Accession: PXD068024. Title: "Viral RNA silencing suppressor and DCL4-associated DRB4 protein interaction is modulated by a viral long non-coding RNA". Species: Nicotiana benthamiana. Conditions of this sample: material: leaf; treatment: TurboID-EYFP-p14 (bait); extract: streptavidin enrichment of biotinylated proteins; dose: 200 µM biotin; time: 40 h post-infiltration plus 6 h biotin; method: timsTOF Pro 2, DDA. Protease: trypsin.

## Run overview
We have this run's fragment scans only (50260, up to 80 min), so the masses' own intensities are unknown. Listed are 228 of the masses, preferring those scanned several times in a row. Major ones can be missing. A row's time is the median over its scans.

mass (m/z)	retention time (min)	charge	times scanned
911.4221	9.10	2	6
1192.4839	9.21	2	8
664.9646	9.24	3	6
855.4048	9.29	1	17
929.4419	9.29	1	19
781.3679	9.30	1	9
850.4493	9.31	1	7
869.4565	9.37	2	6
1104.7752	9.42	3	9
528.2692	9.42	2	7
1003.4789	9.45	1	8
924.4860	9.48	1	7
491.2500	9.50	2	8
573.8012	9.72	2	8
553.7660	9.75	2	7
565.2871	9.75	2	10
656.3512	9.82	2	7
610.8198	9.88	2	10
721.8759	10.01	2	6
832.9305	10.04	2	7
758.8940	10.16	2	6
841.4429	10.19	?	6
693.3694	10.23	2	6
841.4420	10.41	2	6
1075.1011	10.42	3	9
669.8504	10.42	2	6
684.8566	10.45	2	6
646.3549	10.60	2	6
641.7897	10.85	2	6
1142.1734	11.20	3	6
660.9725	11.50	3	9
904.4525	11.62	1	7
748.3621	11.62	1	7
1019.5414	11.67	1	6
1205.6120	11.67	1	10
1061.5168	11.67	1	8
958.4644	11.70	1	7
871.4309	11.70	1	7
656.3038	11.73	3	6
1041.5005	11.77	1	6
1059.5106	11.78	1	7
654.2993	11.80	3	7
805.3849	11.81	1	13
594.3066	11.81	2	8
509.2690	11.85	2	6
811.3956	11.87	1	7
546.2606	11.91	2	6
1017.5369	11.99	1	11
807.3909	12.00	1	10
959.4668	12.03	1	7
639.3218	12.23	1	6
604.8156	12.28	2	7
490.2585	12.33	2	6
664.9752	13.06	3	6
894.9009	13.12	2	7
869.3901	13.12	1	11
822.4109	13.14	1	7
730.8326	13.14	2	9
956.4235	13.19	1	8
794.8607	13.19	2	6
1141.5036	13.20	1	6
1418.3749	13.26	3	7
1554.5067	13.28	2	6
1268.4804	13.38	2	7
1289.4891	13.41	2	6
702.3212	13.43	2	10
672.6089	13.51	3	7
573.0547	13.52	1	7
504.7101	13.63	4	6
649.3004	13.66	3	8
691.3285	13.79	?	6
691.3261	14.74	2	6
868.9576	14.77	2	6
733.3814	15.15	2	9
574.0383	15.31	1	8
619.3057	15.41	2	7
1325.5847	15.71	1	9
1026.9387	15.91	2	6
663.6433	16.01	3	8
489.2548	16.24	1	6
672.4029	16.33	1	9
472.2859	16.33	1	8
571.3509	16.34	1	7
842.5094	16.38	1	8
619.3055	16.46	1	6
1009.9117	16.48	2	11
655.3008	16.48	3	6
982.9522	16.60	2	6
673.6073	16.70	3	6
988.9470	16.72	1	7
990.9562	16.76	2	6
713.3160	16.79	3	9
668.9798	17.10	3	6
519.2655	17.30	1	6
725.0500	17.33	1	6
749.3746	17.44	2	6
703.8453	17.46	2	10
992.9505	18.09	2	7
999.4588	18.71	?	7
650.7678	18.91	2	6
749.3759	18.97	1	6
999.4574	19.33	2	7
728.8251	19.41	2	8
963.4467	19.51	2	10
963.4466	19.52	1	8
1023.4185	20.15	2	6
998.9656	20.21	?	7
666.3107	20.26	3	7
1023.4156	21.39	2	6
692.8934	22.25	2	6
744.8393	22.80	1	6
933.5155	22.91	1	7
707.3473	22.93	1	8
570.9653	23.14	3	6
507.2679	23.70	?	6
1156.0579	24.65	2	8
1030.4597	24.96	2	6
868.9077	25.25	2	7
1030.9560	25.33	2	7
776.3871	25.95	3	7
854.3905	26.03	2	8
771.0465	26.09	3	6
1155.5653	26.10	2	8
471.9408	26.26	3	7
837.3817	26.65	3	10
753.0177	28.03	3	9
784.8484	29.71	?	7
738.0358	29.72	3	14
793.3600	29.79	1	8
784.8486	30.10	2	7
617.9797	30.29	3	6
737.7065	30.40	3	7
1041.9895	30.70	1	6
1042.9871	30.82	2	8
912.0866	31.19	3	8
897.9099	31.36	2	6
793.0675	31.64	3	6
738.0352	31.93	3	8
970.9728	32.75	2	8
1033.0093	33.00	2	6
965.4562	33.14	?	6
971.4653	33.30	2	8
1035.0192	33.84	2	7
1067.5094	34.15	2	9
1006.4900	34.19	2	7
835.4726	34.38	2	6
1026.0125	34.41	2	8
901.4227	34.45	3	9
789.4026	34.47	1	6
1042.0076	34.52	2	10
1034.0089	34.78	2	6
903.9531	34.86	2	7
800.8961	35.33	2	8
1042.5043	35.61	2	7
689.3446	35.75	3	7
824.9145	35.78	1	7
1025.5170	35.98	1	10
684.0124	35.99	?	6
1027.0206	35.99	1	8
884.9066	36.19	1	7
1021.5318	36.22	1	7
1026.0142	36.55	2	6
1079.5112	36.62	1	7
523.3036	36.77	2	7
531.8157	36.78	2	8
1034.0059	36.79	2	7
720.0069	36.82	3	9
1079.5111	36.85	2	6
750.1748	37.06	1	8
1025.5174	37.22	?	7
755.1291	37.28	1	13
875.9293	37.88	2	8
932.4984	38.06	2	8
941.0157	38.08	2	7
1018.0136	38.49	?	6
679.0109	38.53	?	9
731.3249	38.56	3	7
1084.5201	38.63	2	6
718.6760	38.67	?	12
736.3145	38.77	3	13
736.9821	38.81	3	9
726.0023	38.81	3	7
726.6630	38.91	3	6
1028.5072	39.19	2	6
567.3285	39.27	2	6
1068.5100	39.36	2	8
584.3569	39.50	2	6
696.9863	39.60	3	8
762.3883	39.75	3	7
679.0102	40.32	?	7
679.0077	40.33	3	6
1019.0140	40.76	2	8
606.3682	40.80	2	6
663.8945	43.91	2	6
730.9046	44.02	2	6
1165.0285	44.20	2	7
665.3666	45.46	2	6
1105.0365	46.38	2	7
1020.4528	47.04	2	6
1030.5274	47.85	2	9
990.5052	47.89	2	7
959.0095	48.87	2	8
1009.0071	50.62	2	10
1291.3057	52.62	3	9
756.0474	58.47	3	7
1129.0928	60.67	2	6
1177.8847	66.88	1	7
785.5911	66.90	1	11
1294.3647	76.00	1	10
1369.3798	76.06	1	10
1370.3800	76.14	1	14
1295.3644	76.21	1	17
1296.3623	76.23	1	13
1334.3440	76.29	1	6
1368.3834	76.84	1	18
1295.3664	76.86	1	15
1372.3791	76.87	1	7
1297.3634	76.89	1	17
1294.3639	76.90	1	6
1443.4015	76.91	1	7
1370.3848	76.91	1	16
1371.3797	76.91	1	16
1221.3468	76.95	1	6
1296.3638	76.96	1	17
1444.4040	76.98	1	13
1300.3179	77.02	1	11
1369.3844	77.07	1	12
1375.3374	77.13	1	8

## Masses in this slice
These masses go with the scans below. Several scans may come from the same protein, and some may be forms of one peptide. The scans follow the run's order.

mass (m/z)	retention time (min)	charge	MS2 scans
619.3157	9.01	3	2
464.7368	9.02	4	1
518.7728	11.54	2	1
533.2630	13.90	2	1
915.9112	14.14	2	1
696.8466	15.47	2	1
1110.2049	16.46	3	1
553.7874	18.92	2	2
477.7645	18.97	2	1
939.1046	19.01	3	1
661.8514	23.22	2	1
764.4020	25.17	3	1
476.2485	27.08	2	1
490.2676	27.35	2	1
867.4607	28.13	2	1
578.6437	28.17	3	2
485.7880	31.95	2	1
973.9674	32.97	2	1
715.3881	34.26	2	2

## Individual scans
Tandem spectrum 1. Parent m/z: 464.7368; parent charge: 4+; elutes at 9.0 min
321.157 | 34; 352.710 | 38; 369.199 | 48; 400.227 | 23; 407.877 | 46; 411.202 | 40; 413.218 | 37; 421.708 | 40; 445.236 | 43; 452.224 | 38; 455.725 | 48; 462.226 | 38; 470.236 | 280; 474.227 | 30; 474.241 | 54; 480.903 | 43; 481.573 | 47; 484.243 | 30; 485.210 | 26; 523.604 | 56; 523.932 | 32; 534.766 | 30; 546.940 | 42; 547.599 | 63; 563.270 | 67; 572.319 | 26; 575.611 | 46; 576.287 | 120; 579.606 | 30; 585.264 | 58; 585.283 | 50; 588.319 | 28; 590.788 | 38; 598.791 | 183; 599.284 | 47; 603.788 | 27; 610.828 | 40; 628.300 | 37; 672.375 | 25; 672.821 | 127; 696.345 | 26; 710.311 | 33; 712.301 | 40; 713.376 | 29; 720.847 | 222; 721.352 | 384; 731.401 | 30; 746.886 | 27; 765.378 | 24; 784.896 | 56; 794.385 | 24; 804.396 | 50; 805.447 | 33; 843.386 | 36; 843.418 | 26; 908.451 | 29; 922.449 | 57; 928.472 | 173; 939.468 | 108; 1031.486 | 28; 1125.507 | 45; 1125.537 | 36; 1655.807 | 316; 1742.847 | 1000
Ions assigned:
369.199 → y3 +HGR
585.283 → y5 +SE
713.376 → y6 +K
421.708 → y7++ +E
939.468 → y8 +P
470.236 → y8++
534.766 → y9++ +E
1125.537 → y10 +G
563.270 → y10++
598.791 → y11++ +A
720.847 → y13++ +PF
480.903 → y13+++
784.896 → y14++ +K
523.604 → y14+++
1655.807 → y15 +S
1742.847 → y16 +S
731.401 → b7
696.345 → y6-NH3
922.449 → y8-NH3
804.396 → b15-NH3++
928.472 → parent++
484.243 → int(EPEK)
599.284 → int(PFAGEP)
721.352 → y13++ isotope
Proposed sequence: LSSKPFAGEPEKSEHGR
How sure: 0.99
Other contenders: none close
Source protein: Protein SHORT ROOT IN SALT MEDIUM 1 (LOC107802770, A0AC58SDE6, Nicotiana tabacum)

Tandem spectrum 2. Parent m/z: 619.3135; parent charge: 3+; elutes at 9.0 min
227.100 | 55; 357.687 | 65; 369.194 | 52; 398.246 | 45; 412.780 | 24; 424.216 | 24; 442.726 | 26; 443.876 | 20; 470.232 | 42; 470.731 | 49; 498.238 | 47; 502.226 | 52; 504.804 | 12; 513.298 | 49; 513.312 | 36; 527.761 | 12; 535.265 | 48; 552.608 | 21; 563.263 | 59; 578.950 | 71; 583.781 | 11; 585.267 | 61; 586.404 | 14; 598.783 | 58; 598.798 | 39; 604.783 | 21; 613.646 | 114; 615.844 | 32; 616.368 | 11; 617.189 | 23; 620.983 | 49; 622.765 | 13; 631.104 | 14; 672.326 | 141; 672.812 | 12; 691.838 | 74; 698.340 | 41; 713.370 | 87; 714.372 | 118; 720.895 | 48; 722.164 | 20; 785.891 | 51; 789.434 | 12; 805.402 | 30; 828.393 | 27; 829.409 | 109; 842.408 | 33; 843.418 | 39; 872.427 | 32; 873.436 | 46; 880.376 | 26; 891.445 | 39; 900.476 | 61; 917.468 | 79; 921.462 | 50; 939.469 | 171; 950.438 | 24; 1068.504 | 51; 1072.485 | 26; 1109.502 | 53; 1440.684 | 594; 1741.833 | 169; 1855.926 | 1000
The same neutral mass as scan 1, in a different charge state and at about the same time. Shared peaks include scan 1's y3, y6, y8, y8++, y10++ and y11++.
Ions assigned:
369.194 → y3 +HGR
498.238 → y4 +E
585.267 → y5 +S
713.370 → y6 +K
842.408 → y7 +E
939.469 → y8 +P
470.232 → y8++
1068.504 → y9 +E
563.263 → y10++ +G
598.783 → y11++ +A
672.326 → y12++ +F
1440.684 → y13 +P
828.393 → y15++ +SK
552.608 → y15+++
513.298 → b5
917.468 → b9
921.462 → y8-H2O
398.246 → b4-H2O
714.372 → b7-NH3
357.687 → b7-NH3++
613.646 → parent-NH3+++
1855.926 → parent
227.100 → int(EP)
502.226 → int(PFAGE)
470.731 → y8++ isotope
Proposed sequence: LSSKPFAGEPEKSEHGR
How sure: 0.99
Other contenders: none close
Source protein: Protein SHORT ROOT IN SALT MEDIUM 1 (LOC107802770, A0AC58SDE6, Nicotiana tabacum)

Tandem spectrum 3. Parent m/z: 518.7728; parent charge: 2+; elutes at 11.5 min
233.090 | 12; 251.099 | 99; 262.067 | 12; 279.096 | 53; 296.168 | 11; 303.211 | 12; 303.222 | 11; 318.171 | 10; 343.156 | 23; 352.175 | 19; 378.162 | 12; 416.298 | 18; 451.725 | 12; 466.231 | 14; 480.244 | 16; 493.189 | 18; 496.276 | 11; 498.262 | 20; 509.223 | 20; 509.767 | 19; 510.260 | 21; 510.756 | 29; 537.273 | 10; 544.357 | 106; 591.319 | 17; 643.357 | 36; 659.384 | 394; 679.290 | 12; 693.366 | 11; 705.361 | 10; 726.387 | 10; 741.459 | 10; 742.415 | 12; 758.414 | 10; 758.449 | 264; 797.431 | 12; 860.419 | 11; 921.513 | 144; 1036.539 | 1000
Ions assigned:
303.211 → y2 +KR
416.298 → y3 +L
544.357 → y4 +Q
659.384 → y5 +D
758.449 → y6 +V
921.513 → y7 +Y
279.096 → b2 +DY
378.162 → b3 +V
493.189 → b4 +D
251.099 → a2
509.767 → parent-H2O++
510.260 → parent-NH3++
1036.539 → parent
Proposed sequence: DYVDQLKR
How sure: 0.99
Other contenders: none close
Source protein: 25S rRNA (Cytosine-C(5))-methyltransferase nop2-like (LOC104212585, A0A1U7VD14, Nicotiana sylvestris)

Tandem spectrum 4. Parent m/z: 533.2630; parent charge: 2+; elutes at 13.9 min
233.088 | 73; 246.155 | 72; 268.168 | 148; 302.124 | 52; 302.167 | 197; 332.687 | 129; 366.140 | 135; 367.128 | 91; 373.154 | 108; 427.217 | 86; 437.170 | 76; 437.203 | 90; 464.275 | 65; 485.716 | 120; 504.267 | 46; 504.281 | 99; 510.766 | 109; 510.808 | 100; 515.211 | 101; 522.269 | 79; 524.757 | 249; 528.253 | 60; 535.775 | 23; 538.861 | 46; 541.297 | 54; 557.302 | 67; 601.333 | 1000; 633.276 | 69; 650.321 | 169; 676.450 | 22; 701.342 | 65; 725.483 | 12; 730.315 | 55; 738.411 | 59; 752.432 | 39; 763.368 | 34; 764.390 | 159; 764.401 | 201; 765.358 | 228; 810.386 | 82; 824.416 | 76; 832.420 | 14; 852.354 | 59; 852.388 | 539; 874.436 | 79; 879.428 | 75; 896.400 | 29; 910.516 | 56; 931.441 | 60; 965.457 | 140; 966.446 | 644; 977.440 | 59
Ions assigned:
504.281 → y4
601.333 → y5 +P
764.390 → y6 +Y
879.428 → y7 +D
966.446 → y8 +S
524.757 → parent-NH3++
Proposed sequence: VSDYPTLDR
How sure: 0.99
Other contenders: none close
Source protein: Protein SHORT ROOT IN SALT MEDIUM 1 (LOC107802770, A0AC58SDE6, Nicotiana tabacum)

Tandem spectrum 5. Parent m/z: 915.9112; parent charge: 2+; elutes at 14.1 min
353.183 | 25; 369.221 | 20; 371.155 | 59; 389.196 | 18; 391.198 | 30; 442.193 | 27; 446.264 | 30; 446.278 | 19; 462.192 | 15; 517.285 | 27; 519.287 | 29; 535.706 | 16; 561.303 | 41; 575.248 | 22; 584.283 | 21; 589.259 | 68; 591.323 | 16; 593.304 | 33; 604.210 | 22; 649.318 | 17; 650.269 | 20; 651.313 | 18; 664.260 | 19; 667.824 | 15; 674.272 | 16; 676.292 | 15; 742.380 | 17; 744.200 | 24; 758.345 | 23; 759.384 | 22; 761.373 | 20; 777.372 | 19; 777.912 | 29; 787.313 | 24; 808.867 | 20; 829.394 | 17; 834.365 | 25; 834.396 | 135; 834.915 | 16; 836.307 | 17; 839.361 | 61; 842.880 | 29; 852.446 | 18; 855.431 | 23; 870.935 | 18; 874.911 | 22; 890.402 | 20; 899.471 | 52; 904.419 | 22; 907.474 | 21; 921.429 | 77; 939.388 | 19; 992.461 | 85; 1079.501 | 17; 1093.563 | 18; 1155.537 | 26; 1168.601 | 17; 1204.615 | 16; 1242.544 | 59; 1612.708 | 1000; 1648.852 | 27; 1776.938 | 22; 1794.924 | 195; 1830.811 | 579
Ions assigned:
446.278 → y4
561.303 → y5 +D
777.372 → y7 +SE
834.396 → y8 +G
921.429 → y9 +S
992.461 → y10 +A
1155.537 → y11 +Y
1242.544 → y12 +S
758.345 → y15++ +SGE
1612.708 → y16 +P
589.259 → b6
676.292 → b7 +S
839.361 → b8 +Y
1830.811 → parent
371.155 → int(PSGE)
Proposed sequence: FAPSGESYASGSEDGTIR
How sure: 0.99
Other contenders: none close
Source protein: a variant or close relative of Serine-threonine kinase receptor-associated protein (LOC104212527, A0A1U7V160, Nicotiana sylvestris)

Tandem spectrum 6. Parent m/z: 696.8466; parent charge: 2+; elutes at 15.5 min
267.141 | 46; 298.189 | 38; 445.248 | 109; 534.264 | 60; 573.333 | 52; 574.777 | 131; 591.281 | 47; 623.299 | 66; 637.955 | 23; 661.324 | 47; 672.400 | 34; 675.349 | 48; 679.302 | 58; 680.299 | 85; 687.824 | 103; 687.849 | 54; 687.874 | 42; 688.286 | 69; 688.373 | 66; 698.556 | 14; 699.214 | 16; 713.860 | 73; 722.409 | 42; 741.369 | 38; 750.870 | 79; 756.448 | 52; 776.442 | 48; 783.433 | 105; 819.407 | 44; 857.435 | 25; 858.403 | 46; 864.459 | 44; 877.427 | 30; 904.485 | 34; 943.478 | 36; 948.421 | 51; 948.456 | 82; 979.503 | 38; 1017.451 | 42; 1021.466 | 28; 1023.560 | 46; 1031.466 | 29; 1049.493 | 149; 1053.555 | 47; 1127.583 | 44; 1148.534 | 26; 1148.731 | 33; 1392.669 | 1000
Ions assigned:
661.324 → y6
948.421 → y9 +SAE
1049.493 → y10 +T
1148.534 → y11 +V
574.777 → y11++
623.299 → y12++ +P
445.248 → b4
1031.466 → y10-H2O
687.824 → parent-H2O++
1392.669 → parent
Proposed sequence: FPVTSAEVSQDGR
How sure: 0.90
Other contenders: none close
Source protein: Serine-threonine kinase receptor-associated protein (LOC104212527, A0A1U7V160, Nicotiana sylvestris)

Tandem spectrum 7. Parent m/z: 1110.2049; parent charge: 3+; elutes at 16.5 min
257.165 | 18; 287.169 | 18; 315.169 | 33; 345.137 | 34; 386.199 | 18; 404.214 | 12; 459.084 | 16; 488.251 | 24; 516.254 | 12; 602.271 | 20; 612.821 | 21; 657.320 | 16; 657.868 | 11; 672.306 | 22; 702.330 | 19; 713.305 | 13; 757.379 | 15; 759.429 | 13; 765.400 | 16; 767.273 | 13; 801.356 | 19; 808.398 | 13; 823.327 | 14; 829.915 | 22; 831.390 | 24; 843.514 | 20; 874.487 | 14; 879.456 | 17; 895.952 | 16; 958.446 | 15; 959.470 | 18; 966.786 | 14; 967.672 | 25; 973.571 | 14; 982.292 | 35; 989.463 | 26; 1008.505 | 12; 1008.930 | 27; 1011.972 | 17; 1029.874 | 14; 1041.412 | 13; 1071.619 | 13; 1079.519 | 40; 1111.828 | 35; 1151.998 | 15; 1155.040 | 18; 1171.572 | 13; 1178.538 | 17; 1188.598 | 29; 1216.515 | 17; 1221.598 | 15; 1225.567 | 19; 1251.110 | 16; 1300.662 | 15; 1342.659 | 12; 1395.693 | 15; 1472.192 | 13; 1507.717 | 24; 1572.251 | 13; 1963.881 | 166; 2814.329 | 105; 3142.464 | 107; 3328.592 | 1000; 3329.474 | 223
Ions assigned:
404.214 → y3 +EQK
759.429 → y6 +VKQ
1071.619 → y9 +VNV
765.400 → y13++
829.915 → y14++ +E
879.456 → y15++ +V
1079.519 → y19++
2814.329 → y25
1472.192 → y26++ +E
1507.717 → y27++ +A
3142.464 → y28 +Q
315.169 → b3 +SVQ
386.199 → b4 +A
602.271 → b6 +ES
958.446 → b9 +EVQ
1171.572 → b11 +NV
713.305 → b7-H2O
287.169 → a3
3328.592 → parent
Proposed sequence: SVQAESEVQNVGDNNVENTENVNVVKQEQK
How sure: 0.90
Other contenders: none close
Source protein: Protein SHORT ROOT IN SALT MEDIUM 1 (LOC107802770, A0AC58SDE6, Nicotiana tabacum)

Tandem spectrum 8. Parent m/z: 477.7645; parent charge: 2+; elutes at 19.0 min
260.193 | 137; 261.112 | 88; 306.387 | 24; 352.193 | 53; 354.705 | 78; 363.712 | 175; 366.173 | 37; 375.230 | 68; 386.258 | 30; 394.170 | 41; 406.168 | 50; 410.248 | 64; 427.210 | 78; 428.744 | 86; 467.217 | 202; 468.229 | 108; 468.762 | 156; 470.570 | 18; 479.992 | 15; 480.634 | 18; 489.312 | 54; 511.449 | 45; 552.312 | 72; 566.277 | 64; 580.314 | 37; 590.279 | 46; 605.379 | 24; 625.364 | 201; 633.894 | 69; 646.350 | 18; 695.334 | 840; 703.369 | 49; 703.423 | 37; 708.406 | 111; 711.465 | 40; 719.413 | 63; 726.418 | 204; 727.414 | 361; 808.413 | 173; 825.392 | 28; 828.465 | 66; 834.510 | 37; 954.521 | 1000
Ions assigned:
260.193 → y2 +LK
375.230 → y3 +D
625.364 → y5 +HL
726.418 → y6 +T
363.712 → y6++
467.217 → b4
580.314 → b5 +L
695.334 → b6 +D
808.413 → b7 +L
708.406 → y6-H2O
354.705 → y6-H2O++
552.312 → a5
468.762 → parent-H2O++
954.521 → parent
366.173 → int(HLD)
Proposed sequence: DITHLDLK
How sure: 0.98
Other contenders: none close
Source protein: Protein SHORT ROOT IN SALT MEDIUM 1 (LOC107802770, A0AC58SDE6, Nicotiana tabacum)

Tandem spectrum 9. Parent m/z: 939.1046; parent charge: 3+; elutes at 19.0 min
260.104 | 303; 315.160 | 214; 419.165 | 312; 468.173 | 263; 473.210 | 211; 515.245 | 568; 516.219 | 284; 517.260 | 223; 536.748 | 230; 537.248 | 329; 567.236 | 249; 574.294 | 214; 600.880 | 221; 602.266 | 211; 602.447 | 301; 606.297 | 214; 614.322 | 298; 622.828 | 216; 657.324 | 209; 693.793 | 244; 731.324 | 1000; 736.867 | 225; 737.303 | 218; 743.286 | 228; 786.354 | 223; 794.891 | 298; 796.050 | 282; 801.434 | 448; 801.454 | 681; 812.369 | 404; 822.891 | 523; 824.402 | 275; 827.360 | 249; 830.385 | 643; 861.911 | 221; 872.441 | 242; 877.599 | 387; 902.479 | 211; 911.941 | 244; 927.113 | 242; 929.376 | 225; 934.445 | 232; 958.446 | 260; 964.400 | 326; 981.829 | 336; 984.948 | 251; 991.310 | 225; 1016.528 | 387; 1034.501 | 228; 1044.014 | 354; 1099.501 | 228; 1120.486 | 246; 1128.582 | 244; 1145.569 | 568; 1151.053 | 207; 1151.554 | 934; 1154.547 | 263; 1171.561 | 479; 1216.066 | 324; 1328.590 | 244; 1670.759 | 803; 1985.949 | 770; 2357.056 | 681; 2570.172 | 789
Compared with scan 7, the neutral mass is about 513.30 Da lighter. Shared peaks include scan 7's b3, b6, b9 and b11.
Ions assigned:
801.454 → y7
902.479 → y8 +T
1016.528 → y9 +N
1145.569 → y10 +E
622.828 → y11++ +V
736.867 → y13++ +NN
822.891 → y15++ +GD
872.441 → y16++ +V
1985.949 → y18 +QN
1151.053 → y21++ +SEV
315.160 → b3 +SVQ
515.245 → b5 +AE
602.266 → b6 +S
731.324 → b7 +E
830.385 → b8 +V
958.446 → b9 +Q
1171.561 → b11 +NV
1670.759 → b16
2357.056 → b22
2570.172 → b24 +NV
614.322 → y11-NH3++
984.948 → y18-NH3++
1034.501 → y19-NH3++
812.369 → b8-H2O
1154.547 → b11-NH3
Proposed sequence: SVQAESEVQNVGDNNVENTENVNVVK
How sure: 0.90
Other contenders: none close
Source protein: Protein SHORT ROOT IN SALT MEDIUM 1 (LOC107802770, A0AC58SDE6, Nicotiana tabacum)

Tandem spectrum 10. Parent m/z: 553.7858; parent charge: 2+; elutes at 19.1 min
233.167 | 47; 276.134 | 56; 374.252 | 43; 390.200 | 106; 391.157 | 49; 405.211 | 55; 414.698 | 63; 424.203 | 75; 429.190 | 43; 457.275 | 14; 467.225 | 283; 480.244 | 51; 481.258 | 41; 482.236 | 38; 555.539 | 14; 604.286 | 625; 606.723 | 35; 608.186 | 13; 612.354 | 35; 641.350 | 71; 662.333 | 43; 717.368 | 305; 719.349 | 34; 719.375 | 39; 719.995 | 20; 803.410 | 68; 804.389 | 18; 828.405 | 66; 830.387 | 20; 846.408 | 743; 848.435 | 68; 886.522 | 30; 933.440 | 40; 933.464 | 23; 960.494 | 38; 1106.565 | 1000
Ions assigned:
467.225 → y3 +YER
604.286 → y4 +H
717.368 → y5 +I
846.408 → y6 +E
480.244 → y7++ +L
390.200 → b3 +FLE
803.410 → b6 +IHY
828.405 → y6-H2O
414.698 → y6-H2O++
233.167 → a2
1106.565 → parent
Proposed sequence: FLEIHYER
How sure: 0.99
Other contenders: none close
Source protein: Protein SHORT ROOT IN SALT MEDIUM 1 (LOC107802770, A0AC58SDE6, Nicotiana tabacum)

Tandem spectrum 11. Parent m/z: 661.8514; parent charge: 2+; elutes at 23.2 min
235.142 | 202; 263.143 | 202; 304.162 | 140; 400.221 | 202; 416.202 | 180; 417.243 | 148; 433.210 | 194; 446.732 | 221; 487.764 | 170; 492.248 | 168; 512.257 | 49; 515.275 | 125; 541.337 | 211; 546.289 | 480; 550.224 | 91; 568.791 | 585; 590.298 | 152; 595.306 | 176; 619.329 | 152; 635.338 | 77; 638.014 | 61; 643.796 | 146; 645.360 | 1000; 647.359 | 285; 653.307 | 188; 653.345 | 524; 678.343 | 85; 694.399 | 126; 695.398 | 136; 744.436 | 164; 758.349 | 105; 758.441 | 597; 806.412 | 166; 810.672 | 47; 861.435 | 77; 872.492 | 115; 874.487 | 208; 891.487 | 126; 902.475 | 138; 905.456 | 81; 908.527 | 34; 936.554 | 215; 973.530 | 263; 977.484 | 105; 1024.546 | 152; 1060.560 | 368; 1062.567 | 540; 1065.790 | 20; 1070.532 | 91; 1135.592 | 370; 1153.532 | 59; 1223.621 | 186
Ions assigned:
304.162 → y2 +ER
417.243 → y3 +I
546.289 → y4 +E
645.360 → y5 +V
758.441 → y6 +L
872.492 → y7 +N
973.530 → y8 +T
1060.560 → y9 +S
1223.621 → y10 +Y
263.143 → b2 +VY
678.343 → b6
400.221 → y3-NH3
433.210 → b4-H2O
235.142 → a2
653.345 → parent-NH3++
Proposed sequence: VYSTNLVEIER
How sure: 0.99
Other contenders: none close
Source protein: Protein SHORT ROOT IN SALT MEDIUM 1 (LOC107802770, A0AC58SDE6, Nicotiana tabacum)

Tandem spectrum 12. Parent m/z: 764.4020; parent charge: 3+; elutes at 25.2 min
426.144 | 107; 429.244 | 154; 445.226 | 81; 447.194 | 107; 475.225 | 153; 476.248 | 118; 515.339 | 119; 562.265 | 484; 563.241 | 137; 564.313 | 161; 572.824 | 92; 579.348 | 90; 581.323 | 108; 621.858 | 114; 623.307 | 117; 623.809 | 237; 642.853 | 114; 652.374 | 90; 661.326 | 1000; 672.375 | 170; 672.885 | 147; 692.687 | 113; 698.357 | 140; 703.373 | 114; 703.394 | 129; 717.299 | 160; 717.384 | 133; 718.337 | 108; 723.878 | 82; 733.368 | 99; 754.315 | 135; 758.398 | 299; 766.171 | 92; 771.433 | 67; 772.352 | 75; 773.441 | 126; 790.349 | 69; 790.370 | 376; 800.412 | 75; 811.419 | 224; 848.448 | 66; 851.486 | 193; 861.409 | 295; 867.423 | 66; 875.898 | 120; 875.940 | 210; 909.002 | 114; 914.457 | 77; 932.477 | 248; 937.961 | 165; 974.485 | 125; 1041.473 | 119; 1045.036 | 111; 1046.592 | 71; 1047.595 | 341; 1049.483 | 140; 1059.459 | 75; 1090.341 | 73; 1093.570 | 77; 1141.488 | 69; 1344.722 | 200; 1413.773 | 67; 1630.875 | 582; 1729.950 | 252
Relative to scan 6, this peptide measures about 898.51 Da heavier. The peaks in common include scan 6's y6, y10 and y12++.
Ions assigned:
475.225 → y4
562.265 → y5 +S
661.326 → y6 +V
790.370 → y7 +E
861.409 → y8 +A
1049.483 → y10 +TS
623.307 → y12++ +PV
811.419 → y15++ +TKF
875.940 → y16++ +E
932.477 → y17++ +L
698.357 → y19+++ +QT
771.433 → b7
1046.592 → b9 +KF
621.858 → b11++ +PV
672.375 → b12++ +T
1630.875 → b15 +SAE
1729.950 → b16 +V
909.002 → b17++ +S
772.352 → y7-H2O
867.423 → y16-NH3++
974.485 → y18-NH3++
652.374 → b6-H2O
1413.773 → b13-NH3
758.398 → parent-H2O+++
Proposed sequence: VVQTLETKFPVTSAEVSQDGR
How sure: 0.99
Other contenders: none close
Source protein: Serine-threonine kinase receptor-associated protein (LOC104212527, A0A1U7V160, Nicotiana sylvestris)

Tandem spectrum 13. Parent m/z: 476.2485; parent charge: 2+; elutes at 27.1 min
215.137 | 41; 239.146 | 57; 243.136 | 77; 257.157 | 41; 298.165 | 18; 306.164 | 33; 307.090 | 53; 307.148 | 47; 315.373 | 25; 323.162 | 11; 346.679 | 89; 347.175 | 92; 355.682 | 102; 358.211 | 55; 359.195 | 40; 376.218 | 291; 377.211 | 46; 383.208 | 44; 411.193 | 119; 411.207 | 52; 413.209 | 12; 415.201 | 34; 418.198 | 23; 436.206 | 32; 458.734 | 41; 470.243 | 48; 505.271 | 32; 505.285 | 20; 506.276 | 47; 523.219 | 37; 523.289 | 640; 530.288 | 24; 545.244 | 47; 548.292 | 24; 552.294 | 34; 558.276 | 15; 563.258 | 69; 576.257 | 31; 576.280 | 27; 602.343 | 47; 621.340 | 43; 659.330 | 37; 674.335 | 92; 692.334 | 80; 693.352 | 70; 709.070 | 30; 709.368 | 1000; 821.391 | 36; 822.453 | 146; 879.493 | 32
Ions assigned:
376.218 → y3 +TQK
523.289 → y4 +F
709.368 → y5 +W
822.453 → y6 +L
243.136 → b2 +EL
576.280 → b4 +WF
358.211 → y3-H2O
359.195 → y3-NH3
505.271 → y4-H2O
692.334 → y5-NH3
346.679 → y5-NH3++
411.207 → b3-H2O
558.276 → b4-H2O
659.330 → b5-H2O
215.137 → a2
548.292 → a4
Proposed sequence: ELWFTQK
How sure: 0.99
Other contenders: none close
Source protein: Protein SHORT ROOT IN SALT MEDIUM 1 (LOC107802770, A0AC58SDE6, Nicotiana tabacum)

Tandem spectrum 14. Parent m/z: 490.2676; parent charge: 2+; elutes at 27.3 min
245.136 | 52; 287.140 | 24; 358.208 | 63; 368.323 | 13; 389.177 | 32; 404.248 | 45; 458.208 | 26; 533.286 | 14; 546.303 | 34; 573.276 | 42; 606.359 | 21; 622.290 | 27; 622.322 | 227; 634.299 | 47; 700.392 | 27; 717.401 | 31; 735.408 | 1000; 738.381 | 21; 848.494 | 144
Ions assigned:
404.248 → y4
622.322 → y6 +MS
735.408 → y7 +L
848.494 → y8 +I
245.136 → b2 +MI
717.401 → y7-H2O
Proposed sequence: MILMSGLSK
How sure: 0.99
Other contenders: none close
Source protein: Protein SHORT ROOT IN SALT MEDIUM 1 (LOC107802770, A0AC58SDE6, Nicotiana tabacum)

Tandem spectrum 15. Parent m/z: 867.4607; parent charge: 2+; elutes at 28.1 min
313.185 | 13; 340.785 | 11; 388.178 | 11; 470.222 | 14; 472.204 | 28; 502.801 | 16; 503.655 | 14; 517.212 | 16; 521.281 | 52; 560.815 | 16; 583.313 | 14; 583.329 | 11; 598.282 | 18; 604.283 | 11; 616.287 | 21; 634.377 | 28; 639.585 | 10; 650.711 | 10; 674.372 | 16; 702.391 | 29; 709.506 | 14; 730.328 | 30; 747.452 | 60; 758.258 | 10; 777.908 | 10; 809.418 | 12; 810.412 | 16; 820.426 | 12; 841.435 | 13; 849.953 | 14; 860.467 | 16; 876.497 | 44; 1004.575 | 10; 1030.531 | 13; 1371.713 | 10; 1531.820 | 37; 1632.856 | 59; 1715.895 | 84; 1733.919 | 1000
Ions assigned:
521.281 → y4
634.377 → y5 +L
747.452 → y6 +L
876.497 → y7 +E
1004.575 → y8 +K
502.801 → y8++
702.391 → y12++
1531.820 → y13 +Q
1632.856 → y14 +T
388.178 → b4
616.287 → b6 +EV
730.328 → b7 +N
598.282 → b6-H2O
1733.919 → parent
313.185 → int(LQA)
Proposed sequence: TTQGEVNKELLQAFR
How sure: 0.99
Other contenders: none close
Source protein: Protein SHORT ROOT IN SALT MEDIUM 1 (LOC107802770, A0AC58SDE6, Nicotiana tabacum)

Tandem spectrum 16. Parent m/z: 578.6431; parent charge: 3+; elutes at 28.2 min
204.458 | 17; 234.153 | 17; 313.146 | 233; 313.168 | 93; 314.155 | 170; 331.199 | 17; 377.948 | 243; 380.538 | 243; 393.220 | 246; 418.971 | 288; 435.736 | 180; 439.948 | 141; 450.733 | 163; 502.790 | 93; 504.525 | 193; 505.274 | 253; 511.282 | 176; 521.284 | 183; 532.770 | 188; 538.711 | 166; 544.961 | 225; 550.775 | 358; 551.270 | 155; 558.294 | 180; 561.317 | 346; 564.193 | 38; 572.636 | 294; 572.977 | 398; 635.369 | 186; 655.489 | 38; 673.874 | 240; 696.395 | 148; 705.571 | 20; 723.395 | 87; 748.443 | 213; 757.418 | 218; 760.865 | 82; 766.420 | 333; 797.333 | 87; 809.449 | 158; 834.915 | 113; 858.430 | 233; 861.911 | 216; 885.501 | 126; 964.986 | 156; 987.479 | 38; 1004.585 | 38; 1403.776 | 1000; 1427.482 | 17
The same neutral mass as scan 15, at another charge and at about the same time. Recurring here: that scan's y4, y8 and y8++.
Ions assigned:
393.220 → y3 +AFR
521.284 → y4 +Q
1004.585 → y8
502.790 → y8++
673.874 → y11++ +EVN
1403.776 → y12 +G
766.420 → y13++ +Q
511.282 → y13+++
544.961 → y14+++ +T
858.430 → b8
987.479 → b9 +E
550.775 → b10++ +L
757.418 → y13-H2O++
313.146 → b3-H2O
572.636 → parent-H2O+++
572.977 → parent-NH3+++
Proposed sequence: TTQGEVNKELLQAFR
How sure: 0.99
Other contenders: none close
Source protein: Protein SHORT ROOT IN SALT MEDIUM 1 (LOC107802770, A0AC58SDE6, Nicotiana tabacum)

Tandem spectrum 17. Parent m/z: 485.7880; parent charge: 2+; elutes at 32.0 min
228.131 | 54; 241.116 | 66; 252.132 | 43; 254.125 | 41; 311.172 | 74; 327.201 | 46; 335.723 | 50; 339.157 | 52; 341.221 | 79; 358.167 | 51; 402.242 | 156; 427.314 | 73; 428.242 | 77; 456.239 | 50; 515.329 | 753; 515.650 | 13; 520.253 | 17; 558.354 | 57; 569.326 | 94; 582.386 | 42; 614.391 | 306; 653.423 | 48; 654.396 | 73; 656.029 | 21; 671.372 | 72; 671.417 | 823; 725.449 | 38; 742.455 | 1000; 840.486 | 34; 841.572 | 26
Ions assigned:
402.242 → y3 +LNR
515.329 → y4 +L
614.391 → y5 +V
671.417 → y6 +G
742.455 → y7 +A
456.239 → b5
569.326 → b6 +L
654.396 → y6-NH3
228.131 → int(LN)
Proposed sequence: DLAGVLLNR
How sure: 0.99
Other contenders: none close
Source protein: 25S rRNA (Cytosine-C(5))-methyltransferase nop2-like (LOC104212585, A0A1U7VD14, Nicotiana sylvestris)

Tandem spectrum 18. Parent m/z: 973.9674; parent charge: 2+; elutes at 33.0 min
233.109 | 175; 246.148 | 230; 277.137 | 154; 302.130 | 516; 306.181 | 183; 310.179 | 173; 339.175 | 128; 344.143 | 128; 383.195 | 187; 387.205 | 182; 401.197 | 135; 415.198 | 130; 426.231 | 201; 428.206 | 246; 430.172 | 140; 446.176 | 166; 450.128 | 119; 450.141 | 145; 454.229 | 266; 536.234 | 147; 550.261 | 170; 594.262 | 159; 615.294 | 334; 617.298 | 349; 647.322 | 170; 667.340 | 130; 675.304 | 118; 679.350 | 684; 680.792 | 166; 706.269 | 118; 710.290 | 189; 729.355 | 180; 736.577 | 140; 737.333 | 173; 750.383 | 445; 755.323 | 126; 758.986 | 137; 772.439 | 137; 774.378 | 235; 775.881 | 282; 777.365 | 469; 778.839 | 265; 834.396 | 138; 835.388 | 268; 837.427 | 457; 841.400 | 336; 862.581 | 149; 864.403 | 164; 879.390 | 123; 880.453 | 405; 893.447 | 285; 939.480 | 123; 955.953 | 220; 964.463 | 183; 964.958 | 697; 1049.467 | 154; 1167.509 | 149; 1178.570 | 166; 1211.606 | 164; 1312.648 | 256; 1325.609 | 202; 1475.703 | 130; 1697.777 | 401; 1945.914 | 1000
Ions assigned:
679.350 → y7
750.383 → y8 +A
837.427 → y9 +S
1312.648 → y13
1475.703 → y14 +Y
302.130 → b3 +AET
401.197 → b4 +V
1325.609 → b13
729.355 → y14-H2O++
383.195 → b4-H2O
454.229 → b5-H2O
617.298 → b6-H2O
964.958 → parent-H2O++
Proposed sequence: AETVAYNDFVSAGSFAAAR
How sure: 0.90
Other contenders: none close
Source protein: Obg-like ATPase 1 (LOC104249722, A0A1U7YRC2, Nicotiana sylvestris)

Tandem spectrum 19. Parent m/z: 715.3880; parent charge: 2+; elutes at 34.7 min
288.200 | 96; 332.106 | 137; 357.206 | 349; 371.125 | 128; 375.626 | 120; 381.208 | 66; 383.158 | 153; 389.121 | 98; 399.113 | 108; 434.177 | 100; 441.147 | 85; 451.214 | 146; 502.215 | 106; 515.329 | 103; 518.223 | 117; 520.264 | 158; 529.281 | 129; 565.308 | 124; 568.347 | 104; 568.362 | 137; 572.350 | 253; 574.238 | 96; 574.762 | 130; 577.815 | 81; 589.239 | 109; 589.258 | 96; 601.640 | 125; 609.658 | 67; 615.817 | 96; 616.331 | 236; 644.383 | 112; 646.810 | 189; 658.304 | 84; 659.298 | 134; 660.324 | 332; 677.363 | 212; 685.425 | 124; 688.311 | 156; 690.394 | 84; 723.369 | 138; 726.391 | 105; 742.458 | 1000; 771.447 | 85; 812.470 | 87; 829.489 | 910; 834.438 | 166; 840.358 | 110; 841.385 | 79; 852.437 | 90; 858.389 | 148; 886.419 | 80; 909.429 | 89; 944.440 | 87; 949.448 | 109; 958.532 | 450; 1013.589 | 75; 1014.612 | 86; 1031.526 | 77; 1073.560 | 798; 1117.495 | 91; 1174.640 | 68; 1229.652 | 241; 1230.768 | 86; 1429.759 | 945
Ions assigned:
288.200 → y2 +IR
515.329 → y4 +NL
572.350 → y5 +G
685.425 → y6 +L
742.458 → y7 +G
829.489 → y8 +S
958.532 → y9 +E
1073.560 → y10 +D
1229.652 → y12 +GV
688.311 → b7
812.470 → y8-NH3
577.815 → y11-H2O++
660.324 → a7
1429.759 → parent
332.106 → int(DES)
Proposed sequence: SLGVDESGLGNLIR
How sure: 0.99
Other contenders: none close
Source protein: Obg-like ATPase 1 (LOC104249722, A0A1U7YRC2, Nicotiana sylvestris)

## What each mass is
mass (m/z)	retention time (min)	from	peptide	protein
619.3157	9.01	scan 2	LSSKPFAGEPEKSEHGR	Protein SHORT ROOT IN SALT MEDIUM 1 (A0AC58SDE6)
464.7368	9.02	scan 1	LSSKPFAGEPEKSEHGR	Protein SHORT ROOT IN SALT MEDIUM 1 (A0AC58SDE6)
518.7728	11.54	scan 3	DYVDQLKR	25S rRNA (Cytosine-C(5))-methyltransferase nop2-like (A0A1U7VD14)
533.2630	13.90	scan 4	VSDYPTLDR	Protein SHORT ROOT IN SALT MEDIUM 1 (A0AC58SDE6)
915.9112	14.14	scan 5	FAPSGESYASGSEDGTIR	a variant or close relative of Serine-threonine kinase receptor-associated protein (A0A1U7V160)
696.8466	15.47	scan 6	FPVTSAEVSQDGR	Serine-threonine kinase receptor-associated protein (A0A1U7V160)
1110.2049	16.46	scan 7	SVQAESEVQNVGDNNVENTENVNVVKQEQK	Protein SHORT ROOT IN SALT MEDIUM 1 (A0AC58SDE6)
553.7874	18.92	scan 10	FLEIHYER	Protein SHORT ROOT IN SALT MEDIUM 1 (A0AC58SDE6)
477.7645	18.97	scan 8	DITHLDLK	Protein SHORT ROOT IN SALT MEDIUM 1 (A0AC58SDE6)
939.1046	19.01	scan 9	SVQAESEVQNVGDNNVENTENVNVVK	Protein SHORT ROOT IN SALT MEDIUM 1 (A0AC58SDE6)
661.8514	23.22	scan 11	VYSTNLVEIER	Protein SHORT ROOT IN SALT MEDIUM 1 (A0AC58SDE6)
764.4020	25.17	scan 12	VVQTLETKFPVTSAEVSQDGR	Serine-threonine kinase receptor-associated protein (A0A1U7V160)
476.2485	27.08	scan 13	ELWFTQK	Protein SHORT ROOT IN SALT MEDIUM 1 (A0AC58SDE6)
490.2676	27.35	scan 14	MILMSGLSK	Protein SHORT ROOT IN SALT MEDIUM 1 (A0AC58SDE6)
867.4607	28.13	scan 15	TTQGEVNKELLQAFR	Protein SHORT ROOT IN SALT MEDIUM 1 (A0AC58SDE6)
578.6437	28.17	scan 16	TTQGEVNKELLQAFR	Protein SHORT ROOT IN SALT MEDIUM 1 (A0AC58SDE6)
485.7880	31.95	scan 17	DLAGVLLNR	25S rRNA (Cytosine-C(5))-methyltransferase nop2-like (A0A1U7VD14)
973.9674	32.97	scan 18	AETVAYNDFVSAGSFAAAR	Obg-like ATPase 1 (A0A1U7YRC2)
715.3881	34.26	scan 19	SLGVDESGLGNLIR	Obg-like ATPase 1 (A0A1U7YRC2)

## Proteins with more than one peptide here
- Scans 1, 2, 4, 7, 8, 9, 10, 11, 13, 14, 15 and 16: 10 peptides of Protein SHORT ROOT IN SALT MEDIUM 1 (LOC107802770, A0AC58SDE6, Nicotiana tabacum). These scans cover residues 159-167, 484-494, 550-566, 573-581, 647-654, 662-669, 701-707, 963-992 and 1306-1320 of its 1380 residues.
- Scans 3 and 17: 2 peptides of 25S rRNA (Cytosine-C(5))-methyltransferase nop2-like (LOC104212585, A0A1U7VD14, Nicotiana sylvestris). These scans cover residues 189-196 and 247-255 of its 641 residues.
- Scans 5, 6 and 12: 3 peptides of Serine-threonine kinase receptor-associated protein (LOC104212527, A0A1U7V160, Nicotiana sylvestris) or of its close relatives.
- Scans 18 and 19: 2 peptides of Obg-like ATPase 1 (LOC104249722, A0A1U7YRC2, Nicotiana sylvestris). These scans cover residues 313-326 and 374-392 of its 418 residues.